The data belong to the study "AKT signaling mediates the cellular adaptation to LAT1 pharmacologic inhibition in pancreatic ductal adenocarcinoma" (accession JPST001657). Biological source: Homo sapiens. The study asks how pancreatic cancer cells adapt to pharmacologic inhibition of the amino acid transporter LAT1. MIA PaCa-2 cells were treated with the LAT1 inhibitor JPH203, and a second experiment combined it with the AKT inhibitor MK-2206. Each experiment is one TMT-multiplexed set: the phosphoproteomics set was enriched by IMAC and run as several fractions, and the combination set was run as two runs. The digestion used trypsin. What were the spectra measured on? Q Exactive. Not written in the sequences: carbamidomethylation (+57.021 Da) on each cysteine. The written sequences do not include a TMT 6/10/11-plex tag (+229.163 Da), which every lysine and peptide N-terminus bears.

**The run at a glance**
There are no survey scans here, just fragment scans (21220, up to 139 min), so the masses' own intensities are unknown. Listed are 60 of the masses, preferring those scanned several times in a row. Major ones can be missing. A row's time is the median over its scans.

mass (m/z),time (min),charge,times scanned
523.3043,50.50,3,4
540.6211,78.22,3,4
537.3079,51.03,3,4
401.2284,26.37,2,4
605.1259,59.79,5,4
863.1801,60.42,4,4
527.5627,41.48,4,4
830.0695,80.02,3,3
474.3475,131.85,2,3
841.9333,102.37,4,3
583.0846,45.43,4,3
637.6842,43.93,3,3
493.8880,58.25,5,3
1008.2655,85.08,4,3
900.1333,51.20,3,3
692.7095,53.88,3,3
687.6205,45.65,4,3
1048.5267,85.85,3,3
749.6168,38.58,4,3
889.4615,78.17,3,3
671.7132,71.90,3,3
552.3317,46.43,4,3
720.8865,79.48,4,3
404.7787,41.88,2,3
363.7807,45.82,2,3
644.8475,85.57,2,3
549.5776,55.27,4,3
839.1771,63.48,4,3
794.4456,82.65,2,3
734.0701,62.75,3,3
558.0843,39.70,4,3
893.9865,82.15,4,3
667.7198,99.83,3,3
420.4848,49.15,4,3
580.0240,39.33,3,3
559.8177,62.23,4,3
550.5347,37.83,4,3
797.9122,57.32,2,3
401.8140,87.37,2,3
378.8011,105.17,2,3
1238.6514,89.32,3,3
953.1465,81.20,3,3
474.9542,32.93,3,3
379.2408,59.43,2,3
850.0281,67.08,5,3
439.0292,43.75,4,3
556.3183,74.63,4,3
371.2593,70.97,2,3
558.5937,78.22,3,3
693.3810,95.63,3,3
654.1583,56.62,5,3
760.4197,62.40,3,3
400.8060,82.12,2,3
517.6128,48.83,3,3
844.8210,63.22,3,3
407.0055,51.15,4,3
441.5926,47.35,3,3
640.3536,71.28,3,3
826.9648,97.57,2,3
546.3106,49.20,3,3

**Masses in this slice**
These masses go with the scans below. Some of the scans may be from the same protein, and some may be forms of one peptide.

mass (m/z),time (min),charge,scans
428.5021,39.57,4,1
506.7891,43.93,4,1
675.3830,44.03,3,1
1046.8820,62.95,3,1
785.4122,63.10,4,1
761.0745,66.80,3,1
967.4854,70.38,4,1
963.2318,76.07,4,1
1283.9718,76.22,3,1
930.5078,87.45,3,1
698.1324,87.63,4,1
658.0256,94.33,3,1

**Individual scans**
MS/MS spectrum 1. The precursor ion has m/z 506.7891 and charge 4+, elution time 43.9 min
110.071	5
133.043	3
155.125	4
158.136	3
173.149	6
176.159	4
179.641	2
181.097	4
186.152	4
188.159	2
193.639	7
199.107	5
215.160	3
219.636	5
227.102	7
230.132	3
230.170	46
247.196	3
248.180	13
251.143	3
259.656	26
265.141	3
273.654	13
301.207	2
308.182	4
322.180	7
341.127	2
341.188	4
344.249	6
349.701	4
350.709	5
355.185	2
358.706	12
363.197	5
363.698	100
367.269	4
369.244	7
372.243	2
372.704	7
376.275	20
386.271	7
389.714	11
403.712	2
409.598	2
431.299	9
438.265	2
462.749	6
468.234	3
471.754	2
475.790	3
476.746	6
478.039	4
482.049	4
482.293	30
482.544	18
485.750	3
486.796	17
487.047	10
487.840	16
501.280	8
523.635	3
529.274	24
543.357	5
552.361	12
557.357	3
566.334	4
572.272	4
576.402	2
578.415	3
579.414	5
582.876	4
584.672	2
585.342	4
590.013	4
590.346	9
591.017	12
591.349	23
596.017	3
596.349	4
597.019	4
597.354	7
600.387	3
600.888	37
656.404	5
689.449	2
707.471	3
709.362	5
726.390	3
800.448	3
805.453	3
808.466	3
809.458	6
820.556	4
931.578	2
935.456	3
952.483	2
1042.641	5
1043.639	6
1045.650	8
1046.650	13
Fragment annotation:
133.043	Imm-C(cam)
193.639	b1(2+)
230.170	whole tag
265.141	b2-17(2+)
273.654	b2(2+)
322.180	b3(2+)
363.698	b4-98(2+)
367.269	y2(2+)
376.275	y1
386.271	b1
431.299	y3(2+)
476.746	b6-98(2+)
482.293	parent-98(4+)
482.544	parent-98(4+) 13C
487.840	y4(2+)
529.274	b2-17
543.357	y5-18(2+)
552.361	y5(2+)
600.888	y6(2+)
726.390	b4-98
952.483	b6-98
Top candidate: RCPT[Phospho]PEIQKK
Match confidence: near certain, 99%
Source protein: Ubiquitin carboxyl-terminal hydrolase 8 (USP8, P40818)

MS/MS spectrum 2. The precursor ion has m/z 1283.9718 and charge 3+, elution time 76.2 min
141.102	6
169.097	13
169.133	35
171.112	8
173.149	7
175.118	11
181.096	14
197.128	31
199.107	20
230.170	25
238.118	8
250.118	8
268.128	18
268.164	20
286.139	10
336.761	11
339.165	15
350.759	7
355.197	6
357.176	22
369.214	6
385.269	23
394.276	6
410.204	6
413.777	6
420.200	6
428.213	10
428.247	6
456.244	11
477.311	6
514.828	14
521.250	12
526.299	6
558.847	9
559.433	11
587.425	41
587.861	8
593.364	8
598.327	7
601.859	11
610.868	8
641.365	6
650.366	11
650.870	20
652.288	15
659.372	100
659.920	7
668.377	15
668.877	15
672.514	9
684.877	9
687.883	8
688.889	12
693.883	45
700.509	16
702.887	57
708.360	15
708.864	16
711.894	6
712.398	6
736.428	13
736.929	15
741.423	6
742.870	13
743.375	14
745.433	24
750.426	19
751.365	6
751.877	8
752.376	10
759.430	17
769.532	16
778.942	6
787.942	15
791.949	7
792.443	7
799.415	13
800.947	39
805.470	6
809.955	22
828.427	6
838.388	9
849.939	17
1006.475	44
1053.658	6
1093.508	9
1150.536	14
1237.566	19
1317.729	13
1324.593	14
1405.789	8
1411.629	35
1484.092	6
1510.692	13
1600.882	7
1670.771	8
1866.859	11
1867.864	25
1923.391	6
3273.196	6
Fragment annotation:
141.102	internal AP-28
169.097	internal AP
169.133	internal PV-28
171.112	internal VA
175.118	y1
181.096	internal TP-18
197.128	internal PV
199.107	internal TP
230.170	whole tag
268.128	internal PTS-18
268.164	internal PVA
286.139	internal PTS
350.759	b2(2+)
355.197	internal PASV
357.176	internal APTS
369.214	internal TPVA
385.269	b3-98(2+)
420.200	y3
456.244	internal PTSAV
514.828	b6-98(2+)
521.250	y4
526.299	b5-18(2+)
559.433	a1
587.425	b1
598.327	b7-18(2+)
601.859	b8-98(2+)
652.288	y5
659.372	b9-98(2+)
672.514	a2
700.509	b2
702.887	b10-98(2+)
708.360	b9(2+)
708.864	b9(2+) 13C
742.870	b10-18(2+)
743.375	b10-18(2+) 13C
751.877	b10(2+)
752.376	b10(2+) 13C
759.430	b11-98(2+)
769.532	b3-98
799.415	b11-18(2+)
809.955	b12-98(2+)
838.388	y7
849.939	b12-18(2+)
1006.475	y9
1093.508	y10
1150.536	y11
1237.566	y12
1317.729	b9-98
1324.593	y13
1411.629	y14
1510.692	y15
1866.859	y19
Top candidate: KLS[Phospho]TTGSSDSITPVAPTSAVSSSGSPASVMTNMR
Match confidence: likely, 70%
Other possibilities: KLSTT[Phospho]GSSDSITPVAPTSAVSSSGSPASVMTNMR, long shot, 15%; KLST[Phospho]TGSSDSITPVAPTSAVSSSGSPASVMTNMR, long shot, 10%
Positional isomers that this scan does not fully resolve.
Source protein: TSC22 domain family protein 1 (TSC22D1, Q15714)

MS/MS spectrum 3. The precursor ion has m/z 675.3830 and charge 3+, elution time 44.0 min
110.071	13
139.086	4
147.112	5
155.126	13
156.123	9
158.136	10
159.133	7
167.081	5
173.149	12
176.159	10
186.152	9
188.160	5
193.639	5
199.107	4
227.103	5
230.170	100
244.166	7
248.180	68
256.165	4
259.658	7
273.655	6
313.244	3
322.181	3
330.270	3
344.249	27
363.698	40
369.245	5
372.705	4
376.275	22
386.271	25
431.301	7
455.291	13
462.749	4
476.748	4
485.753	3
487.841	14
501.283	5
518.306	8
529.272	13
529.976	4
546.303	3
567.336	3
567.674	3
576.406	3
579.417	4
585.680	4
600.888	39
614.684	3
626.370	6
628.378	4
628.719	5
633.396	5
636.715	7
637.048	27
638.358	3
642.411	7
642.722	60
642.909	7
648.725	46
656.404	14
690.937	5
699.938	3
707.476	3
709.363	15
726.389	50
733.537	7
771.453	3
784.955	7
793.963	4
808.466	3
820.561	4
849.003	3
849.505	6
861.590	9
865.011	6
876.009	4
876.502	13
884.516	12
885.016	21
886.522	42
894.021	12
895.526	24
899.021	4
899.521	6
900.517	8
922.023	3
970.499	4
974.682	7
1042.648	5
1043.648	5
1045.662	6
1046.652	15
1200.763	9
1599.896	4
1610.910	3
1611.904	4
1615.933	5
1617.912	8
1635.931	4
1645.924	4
Same neutral mass as scan 1, in a different charge state and at about the same time. Shared peaks include scan 1's b1, b1(2+), b2(2+), b3(2+), y1, y3(2+), y4(2+) and y6(2+).
Fragment annotation:
193.639	b1(2+)
230.170	whole tag
273.655	b2(2+)
322.181	b3(2+)
363.698	b4-98(2+)
376.275	y1
386.271	b1
431.301	y3(2+)
476.748	b6-98(2+)
487.841	y4(2+)
518.306	a2
529.272	b2-17
546.303	b2
600.888	y6(2+)
642.411	y7-98(2+)
642.722	parent-98(3+)
642.909	y7-98(2+) 13C
690.937	y8-98(2+)
726.389	b4-98
733.537	y2
861.590	y3
974.682	y4
1200.763	y6
Top candidate: RCPT[Phospho]PEIQKK
Match confidence: near certain, 99%
Source protein: Ubiquitin carboxyl-terminal hydrolase 8 (USP8, P40818)

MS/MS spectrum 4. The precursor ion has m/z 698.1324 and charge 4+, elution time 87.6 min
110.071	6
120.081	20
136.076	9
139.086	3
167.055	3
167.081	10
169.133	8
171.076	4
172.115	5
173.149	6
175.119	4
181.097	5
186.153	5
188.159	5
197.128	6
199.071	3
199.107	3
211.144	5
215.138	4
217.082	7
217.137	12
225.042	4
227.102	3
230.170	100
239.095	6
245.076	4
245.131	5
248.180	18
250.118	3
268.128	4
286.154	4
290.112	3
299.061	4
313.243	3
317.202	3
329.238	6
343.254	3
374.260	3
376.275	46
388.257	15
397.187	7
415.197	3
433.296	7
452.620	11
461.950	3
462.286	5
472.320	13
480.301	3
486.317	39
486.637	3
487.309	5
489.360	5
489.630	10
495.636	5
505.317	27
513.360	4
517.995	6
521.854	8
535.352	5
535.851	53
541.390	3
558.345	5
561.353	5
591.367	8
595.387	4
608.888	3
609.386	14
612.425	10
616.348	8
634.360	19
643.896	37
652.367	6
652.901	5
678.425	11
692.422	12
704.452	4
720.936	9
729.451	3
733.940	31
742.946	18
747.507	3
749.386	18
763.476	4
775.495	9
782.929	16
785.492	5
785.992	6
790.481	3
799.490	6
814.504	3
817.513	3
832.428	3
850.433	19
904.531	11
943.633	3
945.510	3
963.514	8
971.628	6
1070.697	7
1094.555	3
Fragment annotation:
120.081	Imm-F
169.133	internal PV-28
181.097	internal PT-18
197.128	internal PV
199.071	internal TD-18
199.107	internal PT
215.138	internal TL
217.082	internal TD
217.137	internal LM-28
230.170	whole tag
245.076	internal DE
245.131	internal LM
317.202	b1
376.275	y1
388.257	b3(2+)
486.317	b5(2+)
487.309	y2-18
505.317	y2
535.851	b6(2+)
609.386	b7(2+)
616.348	y3-18
634.360	y3
643.896	b8-98(2+)
692.422	b9-98(2+)
742.946	b10-98(2+)
747.507	a3
749.386	y4
782.929	b10-18(2+)
799.490	b11-98(2+)
832.428	y5-18
850.433	y5
943.633	a5
945.510	y6-18
963.514	y6
971.628	b5
1070.697	b6
1094.555	y7
Top candidate: STKPVVFS[Phospho]PTLMLTDEEK
Match confidence: near certain, 98%
Source protein: Ubiquitin carboxyl-terminal hydrolase 8 (USP8, P40818)

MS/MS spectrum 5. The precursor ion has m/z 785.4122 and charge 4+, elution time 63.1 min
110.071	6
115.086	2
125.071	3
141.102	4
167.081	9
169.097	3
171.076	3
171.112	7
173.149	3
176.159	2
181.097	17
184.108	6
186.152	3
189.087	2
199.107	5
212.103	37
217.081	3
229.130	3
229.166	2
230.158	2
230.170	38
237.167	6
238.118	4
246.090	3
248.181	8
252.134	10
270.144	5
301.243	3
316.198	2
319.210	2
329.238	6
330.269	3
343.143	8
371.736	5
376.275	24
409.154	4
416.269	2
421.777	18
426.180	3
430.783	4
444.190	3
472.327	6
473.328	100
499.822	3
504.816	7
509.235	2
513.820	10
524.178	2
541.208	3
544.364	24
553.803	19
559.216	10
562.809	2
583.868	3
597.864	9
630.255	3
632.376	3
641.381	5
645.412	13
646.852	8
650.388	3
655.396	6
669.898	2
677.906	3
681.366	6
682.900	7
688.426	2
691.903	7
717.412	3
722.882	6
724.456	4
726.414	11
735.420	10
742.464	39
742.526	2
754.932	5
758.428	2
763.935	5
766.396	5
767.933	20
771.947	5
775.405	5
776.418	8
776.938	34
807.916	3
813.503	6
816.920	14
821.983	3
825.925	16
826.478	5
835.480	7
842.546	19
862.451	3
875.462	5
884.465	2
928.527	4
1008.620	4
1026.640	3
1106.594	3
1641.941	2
Fragment annotation:
141.102	internal PA-28
169.097	internal PA
171.076	internal ST-18
171.112	internal PT-28
181.097	internal PT-18
184.108	internal PN-28
189.087	internal ST
199.107	internal PT
212.103	internal PN
217.081	internal TD
230.170	whole tag
237.167	y2(2+)
246.090	internal NM
252.134	internal APT-18
270.144	internal APT
301.243	a1
329.238	b1
343.143	internal PNM
371.736	y5(2+)
376.275	y1
416.269	b2
421.777	b4-98(2+)
444.190	internal PNMT
473.328	y2
513.820	b6-98(2+)
544.364	y3
553.803	b6-18(2+)
559.216	internal PNMTD
562.809	b6(2+)
597.864	b8-98(2+)
630.255	internal PNMTDA
641.381	b9-98(2+)
645.412	y4
646.852	b8(2+)
681.366	b9-18(2+)
691.903	b10-98(2+)
724.456	y5-18
735.420	b11-98(2+)
742.464	y5
775.405	b11-18(2+)
813.503	y6
825.925	b12-18(2+)
835.480	b13-98(2+)
842.546	b4-98
875.462	b13-18(2+)
884.465	b13(2+)
928.527	y7
1026.640	b6-98
1106.594	b6-18
Top candidate: VSKS[Phospho]PSPASTSTVPNMTDAPTAPK
Match confidence: very likely, 95%
Source protein: Little elongation complex subunit 2 (ICE2, Q659A1)

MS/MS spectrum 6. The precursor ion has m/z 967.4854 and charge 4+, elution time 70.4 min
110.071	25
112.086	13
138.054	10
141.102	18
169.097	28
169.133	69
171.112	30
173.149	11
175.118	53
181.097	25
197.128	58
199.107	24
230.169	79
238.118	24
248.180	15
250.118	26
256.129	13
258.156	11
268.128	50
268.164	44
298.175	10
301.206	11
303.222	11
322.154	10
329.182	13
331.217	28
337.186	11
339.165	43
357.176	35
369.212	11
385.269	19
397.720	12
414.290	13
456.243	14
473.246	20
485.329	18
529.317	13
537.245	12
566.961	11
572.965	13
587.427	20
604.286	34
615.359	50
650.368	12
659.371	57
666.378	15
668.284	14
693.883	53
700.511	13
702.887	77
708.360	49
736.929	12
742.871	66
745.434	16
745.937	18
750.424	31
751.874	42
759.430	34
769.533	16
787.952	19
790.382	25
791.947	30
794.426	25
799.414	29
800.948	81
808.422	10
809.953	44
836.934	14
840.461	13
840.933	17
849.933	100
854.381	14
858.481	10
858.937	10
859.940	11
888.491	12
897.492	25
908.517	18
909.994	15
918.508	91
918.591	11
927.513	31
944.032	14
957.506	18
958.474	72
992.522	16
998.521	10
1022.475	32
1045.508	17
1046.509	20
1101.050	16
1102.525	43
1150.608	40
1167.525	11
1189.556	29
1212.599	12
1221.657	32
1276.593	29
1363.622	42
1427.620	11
Fragment annotation:
112.086	Imm-R-17
175.118	y1
230.169	whole tag
238.118	internal SPA-18
256.129	internal SPA
258.156	y2-64
268.164	internal PVA
298.175	internal TPV
322.154	y2
357.176	internal APTS
369.212	internal TPVA
385.269	b3-98(2+)
456.243	internal PTSAV
473.246	y4-64
537.245	y4
587.427	b1
604.286	y5-64
659.371	b9-98(2+)
668.284	y5
700.511	b2
702.887	b10-98(2+)
708.360	b9(2+)
742.871	b10-18(2+)
751.874	b10(2+)
759.430	b11-98(2+)
769.533	b3-98
790.382	y7-64
799.414	b11-18(2+)
808.422	b11(2+)
809.953	b12-98(2+)
849.933	b12-18(2+)
854.381	y7
858.481	b13-98(2+)
858.937	b12(2+)
958.474	y9-64
992.522	b15(2+)
1022.475	y9
1045.508	y10-64
1046.509	y10-64 13C
1102.525	y11-64
1189.556	y12-64
1276.593	y13-64
1363.622	y14-64
1427.620	y14
Top candidate: KLS[Phospho]TTGSSDSITPVAPTSAVSSSGSPASVMTNM[Oxidation]R selected as M+1
Match confidence: likely, 75%
Source protein: TSC22 domain family protein 1 (TSC22D1, Q15714), if the peptide is right

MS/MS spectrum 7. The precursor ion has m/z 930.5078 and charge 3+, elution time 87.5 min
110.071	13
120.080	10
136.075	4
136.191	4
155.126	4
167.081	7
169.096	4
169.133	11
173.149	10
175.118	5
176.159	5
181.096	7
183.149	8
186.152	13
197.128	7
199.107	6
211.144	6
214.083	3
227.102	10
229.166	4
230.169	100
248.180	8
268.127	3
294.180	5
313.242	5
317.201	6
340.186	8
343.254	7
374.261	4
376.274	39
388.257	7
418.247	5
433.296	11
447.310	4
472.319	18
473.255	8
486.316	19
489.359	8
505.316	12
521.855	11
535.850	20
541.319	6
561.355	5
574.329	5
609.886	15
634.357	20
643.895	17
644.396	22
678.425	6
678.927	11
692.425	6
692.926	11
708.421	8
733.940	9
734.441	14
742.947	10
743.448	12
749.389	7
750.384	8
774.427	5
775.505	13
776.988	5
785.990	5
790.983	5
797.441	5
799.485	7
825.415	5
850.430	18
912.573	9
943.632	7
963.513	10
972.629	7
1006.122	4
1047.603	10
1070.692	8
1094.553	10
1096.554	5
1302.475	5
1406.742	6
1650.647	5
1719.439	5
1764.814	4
The same neutral mass as scan 4, in a different charge state and at about the same time. Recurring here: scan 4's b6(2+), y1, y2, y3, y4, y5, y6 and y7.
Fragment annotation:
120.080	Imm-F
230.169	whole tag
317.201	b1
376.274	y1
388.257	b3(2+)
418.247	b2
473.255	y6-18(2+)
486.316	b5(2+)
505.316	y2
535.850	b6(2+)
634.357	y3
643.895	b8-98(2+)
644.396	b8-98(2+) 13C
692.425	b9-98(2+)
742.947	b10-98(2+)
743.448	b10-98(2+) 13C
749.389	y4
775.505	b3
799.485	b11-98(2+)
850.430	y5
963.513	y6
1070.692	b6
1094.553	y7
Top candidate: STKPVVFS[Phospho]PTLMLTDEEK
Match confidence: near certain, 99%
Source protein: Ubiquitin carboxyl-terminal hydrolase 8 (USP8, P40818)

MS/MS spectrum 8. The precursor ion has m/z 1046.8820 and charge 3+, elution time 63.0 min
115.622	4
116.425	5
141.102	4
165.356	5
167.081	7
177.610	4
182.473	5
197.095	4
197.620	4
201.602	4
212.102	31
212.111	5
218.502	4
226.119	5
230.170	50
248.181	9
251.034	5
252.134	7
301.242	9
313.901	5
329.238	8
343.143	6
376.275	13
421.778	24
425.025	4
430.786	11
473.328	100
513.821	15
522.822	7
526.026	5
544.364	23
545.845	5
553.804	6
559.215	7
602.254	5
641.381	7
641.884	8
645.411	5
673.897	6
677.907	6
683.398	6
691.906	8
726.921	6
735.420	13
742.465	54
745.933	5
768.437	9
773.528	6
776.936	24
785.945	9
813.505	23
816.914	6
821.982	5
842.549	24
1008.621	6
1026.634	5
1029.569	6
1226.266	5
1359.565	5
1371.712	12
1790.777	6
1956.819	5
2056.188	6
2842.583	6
The same neutral mass as scan 5, at another charge and at about the same time. Recurring here: that scan's b1, y1, y2, y3, y4, y5 and y6.
Fragment annotation:
212.102	internal PN
230.170	whole tag
301.242	a1
329.238	b1
343.143	internal PNM
376.275	y1
421.778	b4-98(2+)
473.328	y2
513.821	b6-98(2+)
544.364	y3
553.804	b6-18(2+)
559.215	internal PNMTD
641.381	b9-98(2+)
641.884	b9-98(2+) 13C
645.411	y4
691.906	b10-98(2+)
735.420	b11-98(2+)
742.465	y5
773.528	b3
785.945	b12-98(2+)
813.505	y6
842.549	b4-98
1026.634	b6-98
1029.569	y8
1371.712	y11
Top candidate: VSKS[Phospho]PSPASTSTVPNMTDAPTAPK
Match confidence: very likely, 85%
Other possibilities: VSKSPS[Phospho]PASTSTVPNMTDAPTAPK, long shot, 10%
Positional isomers that this scan does not fully resolve.
Source protein: Little elongation complex subunit 2 (ICE2, Q659A1)

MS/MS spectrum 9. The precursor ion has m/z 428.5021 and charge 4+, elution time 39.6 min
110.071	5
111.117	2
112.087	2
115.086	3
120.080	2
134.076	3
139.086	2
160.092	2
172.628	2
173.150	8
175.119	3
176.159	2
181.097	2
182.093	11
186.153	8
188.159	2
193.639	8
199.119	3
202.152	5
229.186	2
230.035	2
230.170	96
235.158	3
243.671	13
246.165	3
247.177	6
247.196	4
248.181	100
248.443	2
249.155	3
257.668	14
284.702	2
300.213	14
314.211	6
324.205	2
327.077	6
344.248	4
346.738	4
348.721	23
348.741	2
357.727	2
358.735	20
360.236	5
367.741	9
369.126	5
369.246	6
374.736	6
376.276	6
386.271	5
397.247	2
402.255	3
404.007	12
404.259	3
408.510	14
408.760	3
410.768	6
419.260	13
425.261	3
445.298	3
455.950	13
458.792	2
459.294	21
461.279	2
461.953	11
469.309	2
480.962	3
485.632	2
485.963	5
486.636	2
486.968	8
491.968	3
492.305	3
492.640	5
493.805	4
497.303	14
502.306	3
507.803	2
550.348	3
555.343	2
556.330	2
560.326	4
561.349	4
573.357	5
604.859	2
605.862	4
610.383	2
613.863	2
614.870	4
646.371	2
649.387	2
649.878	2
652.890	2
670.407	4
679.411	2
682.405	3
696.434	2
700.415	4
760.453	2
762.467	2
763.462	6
Fragment annotation: -
Top candidate: no confident match

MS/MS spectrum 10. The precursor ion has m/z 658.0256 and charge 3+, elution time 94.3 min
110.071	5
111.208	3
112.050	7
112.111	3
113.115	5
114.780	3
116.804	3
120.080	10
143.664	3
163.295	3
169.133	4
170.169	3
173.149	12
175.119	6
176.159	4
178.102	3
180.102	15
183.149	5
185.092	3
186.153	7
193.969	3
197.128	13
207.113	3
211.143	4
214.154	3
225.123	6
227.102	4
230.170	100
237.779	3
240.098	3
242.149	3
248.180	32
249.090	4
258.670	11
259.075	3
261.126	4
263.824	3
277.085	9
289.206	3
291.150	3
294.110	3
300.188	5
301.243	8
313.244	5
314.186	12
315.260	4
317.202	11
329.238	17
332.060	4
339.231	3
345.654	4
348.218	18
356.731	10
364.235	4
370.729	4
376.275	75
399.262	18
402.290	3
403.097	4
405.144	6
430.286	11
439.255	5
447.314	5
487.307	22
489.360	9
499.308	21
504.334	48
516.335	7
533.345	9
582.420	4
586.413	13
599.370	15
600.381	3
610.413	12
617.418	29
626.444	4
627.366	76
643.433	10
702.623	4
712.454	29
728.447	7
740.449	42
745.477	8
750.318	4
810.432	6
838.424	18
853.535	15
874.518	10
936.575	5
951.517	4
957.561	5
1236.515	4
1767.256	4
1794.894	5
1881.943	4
Fragment annotation:
230.170	whole tag
289.206	a1
317.202	b1
376.275	y1
402.290	a2
405.144	internal M[Oxidation]EQ
430.286	b2
487.307	y2-17
499.308	b3-98
504.334	y2
617.418	y3
627.366	b4-98
728.447	y4-17
740.449	b5-98
745.477	y4
810.432	a5
838.424	b5
853.535	b6-98
874.518	y5
951.517	b6
957.561	y6-64
Top candidate: SLS[Phospho]QILM[Oxidation]EQLQK
Match confidence: near certain, 99%
Source protein: Little elongation complex subunit 2 (ICE2, Q659A1)

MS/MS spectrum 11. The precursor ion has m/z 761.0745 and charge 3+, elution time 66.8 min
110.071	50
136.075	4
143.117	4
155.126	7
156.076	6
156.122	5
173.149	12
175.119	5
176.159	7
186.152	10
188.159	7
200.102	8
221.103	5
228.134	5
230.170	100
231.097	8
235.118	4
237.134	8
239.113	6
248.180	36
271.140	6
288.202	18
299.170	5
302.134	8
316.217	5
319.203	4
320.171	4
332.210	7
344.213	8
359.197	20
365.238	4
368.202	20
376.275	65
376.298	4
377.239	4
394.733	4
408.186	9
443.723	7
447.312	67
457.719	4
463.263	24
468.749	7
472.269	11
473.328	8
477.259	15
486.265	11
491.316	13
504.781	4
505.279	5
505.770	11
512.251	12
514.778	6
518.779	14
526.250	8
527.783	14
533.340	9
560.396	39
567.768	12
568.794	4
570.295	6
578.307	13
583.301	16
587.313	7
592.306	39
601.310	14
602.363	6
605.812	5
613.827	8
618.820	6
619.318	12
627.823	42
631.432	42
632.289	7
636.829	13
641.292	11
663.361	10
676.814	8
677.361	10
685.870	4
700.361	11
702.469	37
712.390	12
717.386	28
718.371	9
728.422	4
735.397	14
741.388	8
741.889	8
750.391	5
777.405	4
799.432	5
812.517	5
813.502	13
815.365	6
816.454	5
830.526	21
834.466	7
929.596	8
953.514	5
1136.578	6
Fragment annotation:
110.071	Imm-H
200.102	internal QA
221.103	internal HT-18
228.134	internal VQ
230.170	whole tag
231.097	internal TE
237.134	internal VH
239.113	internal HT
271.140	internal QAA
299.170	internal AVQ
302.134	internal TEA
316.217	y4(2+)
359.197	b4-98(2+)
376.275	y1
377.239	b1
408.186	b4(2+)
447.312	y2
457.719	b5(2+)
477.259	b6-98(2+)
526.250	b6(2+)
527.783	b7-98(2+)
533.340	b2
560.396	y3
567.768	b7-18(2+)
592.306	b8-98(2+)
602.363	b3-98
627.823	b9-98(2+)
631.432	y4
632.289	b8-18(2+)
641.292	b8(2+)
676.814	b9(2+)
677.361	b10-98(2+)
702.469	y5
717.386	b4-98
728.422	parent-98(3+)
741.388	b11-98(2+)
741.889	b11-98(2+) 13C
813.502	y6-17
815.365	b4
816.454	b5-98
830.526	y6
929.596	y7
953.514	b6-98
Top candidate: FRS[Phospho]DVHTEAVQAALAK
Match confidence: likely, 65%
Other possibilities: FRSDVHT[Phospho]EAVQAALAK, long shot, 35%
Positional isomers that this scan does not fully resolve.
Source protein: Disco-interacting protein 2 homolog A (DIP2A, Q14689)

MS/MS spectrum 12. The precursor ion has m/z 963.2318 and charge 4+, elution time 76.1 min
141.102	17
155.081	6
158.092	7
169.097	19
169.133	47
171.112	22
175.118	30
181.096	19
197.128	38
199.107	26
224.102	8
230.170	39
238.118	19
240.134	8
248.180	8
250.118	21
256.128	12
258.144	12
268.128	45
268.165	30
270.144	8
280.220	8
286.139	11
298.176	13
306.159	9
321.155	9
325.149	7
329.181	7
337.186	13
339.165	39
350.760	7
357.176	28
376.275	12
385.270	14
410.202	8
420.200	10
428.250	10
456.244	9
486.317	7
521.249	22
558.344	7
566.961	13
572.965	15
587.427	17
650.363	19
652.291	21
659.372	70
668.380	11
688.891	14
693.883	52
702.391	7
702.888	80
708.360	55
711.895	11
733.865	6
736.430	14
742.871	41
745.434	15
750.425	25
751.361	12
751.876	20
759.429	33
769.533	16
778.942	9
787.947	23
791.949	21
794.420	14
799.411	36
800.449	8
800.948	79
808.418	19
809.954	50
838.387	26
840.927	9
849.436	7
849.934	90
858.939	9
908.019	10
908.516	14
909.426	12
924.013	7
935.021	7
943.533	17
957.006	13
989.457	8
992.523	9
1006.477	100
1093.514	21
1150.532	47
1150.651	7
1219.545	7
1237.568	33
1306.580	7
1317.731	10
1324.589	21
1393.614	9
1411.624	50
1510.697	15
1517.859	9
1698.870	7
Fragment annotation:
141.102	internal AP-28
158.092	y1-17
169.097	internal AP
169.133	internal PV-28
171.112	internal VA
175.118	y1
181.096	internal TP-18
197.128	internal PV
199.107	internal TP
230.170	whole tag
238.118	internal SPA-18
240.134	internal SAV-18
256.128	internal SPA
258.144	internal SAV
268.128	internal PTS-18
268.165	internal PVA
270.144	internal APT
286.139	internal PTS
298.176	internal TPV
306.159	y2
350.760	b2(2+)
357.176	internal APTS
385.270	b3-98(2+)
420.200	y3
456.244	internal PTSAV
486.317	b5-98(2+)
521.249	y4
558.344	b7-98(2+)
587.427	b1
652.291	y5
659.372	b9-98(2+)
702.888	b10-98(2+)
708.360	b9(2+)
742.871	b10-18(2+)
751.361	y6
751.876	b10(2+)
759.429	b11-98(2+)
769.533	b3-98
799.411	b11-18(2+)
808.418	b11(2+)
809.954	b12-98(2+)
838.387	y7
849.934	b12-18(2+)
858.939	b12(2+)
908.019	b14-98(2+)
908.516	b14-98(2+) 13C
909.426	y8
943.533	b15-98(2+)
957.006	b14(2+)
989.457	y9-17
992.523	b15(2+)
1006.477	y9
1093.514	y10
1150.532	y11
1219.545	y12-18
1237.568	y12
1306.580	y13-18
1317.731	b9-98
1324.589	y13
1393.614	y14-18
1411.624	y14
1510.697	y15
1517.859	b11-98
1698.870	b12-18
Top candidate: KLS[Phospho]TTGSSDSITPVAPTSAVSSSGSPASVMTNMR
Match confidence: very likely, 90%
Source protein: TSC22 domain family protein 1 (TSC22D1, Q15714)

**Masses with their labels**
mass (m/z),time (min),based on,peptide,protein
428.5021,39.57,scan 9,unknown,-
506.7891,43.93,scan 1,RCPT[Phospho]PEIQKK,USP8
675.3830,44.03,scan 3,RCPT[Phospho]PEIQKK,USP8
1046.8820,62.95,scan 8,VSKS[Phospho]PSPASTSTVPNMTDAPTAPK (site uncertain),ICE2
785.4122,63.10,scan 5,VSKS[Phospho]PSPASTSTVPNMTDAPTAPK,ICE2
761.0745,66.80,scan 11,FRS[Phospho]DVHTEAVQAALAK (site uncertain),DIP2A
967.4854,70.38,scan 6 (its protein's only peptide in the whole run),KLS[Phospho]TTGSSDSITPVAPTSAVSSSGSPASVMTNM[Oxidation]R selected as M+1 (uncertain),"TSC22D1, if the peptide is right (rests on one peptide)"
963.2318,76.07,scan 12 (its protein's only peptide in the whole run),KLS[Phospho]TTGSSDSITPVAPTSAVSSSGSPASVMTNMR,TSC22D1 (rests on one peptide)
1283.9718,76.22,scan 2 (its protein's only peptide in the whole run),KLS[Phospho]TTGSSDSITPVAPTSAVSSSGSPASVMTNMR (site uncertain),TSC22D1 (rests on one peptide)
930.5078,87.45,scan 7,STKPVVFS[Phospho]PTLMLTDEEK,USP8
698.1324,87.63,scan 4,STKPVVFS[Phospho]PTLMLTDEEK,USP8
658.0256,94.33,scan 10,SLS[Phospho]QILM[Oxidation]EQLQK,ICE2

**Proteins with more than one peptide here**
- Scans 1, 3, 4 and 7: 2 peptides of Ubiquitin carboxyl-terminal hydrolase 8 (USP8, P40818). These scans cover residues 445-462 and 574-583 of its 1118 residues.
- Scans 5, 8 and 10: 2 peptides of Little elongation complex subunit 2 (ICE2, Q659A1). These scans cover residues 413-436 and 455-466 of its 982 residues.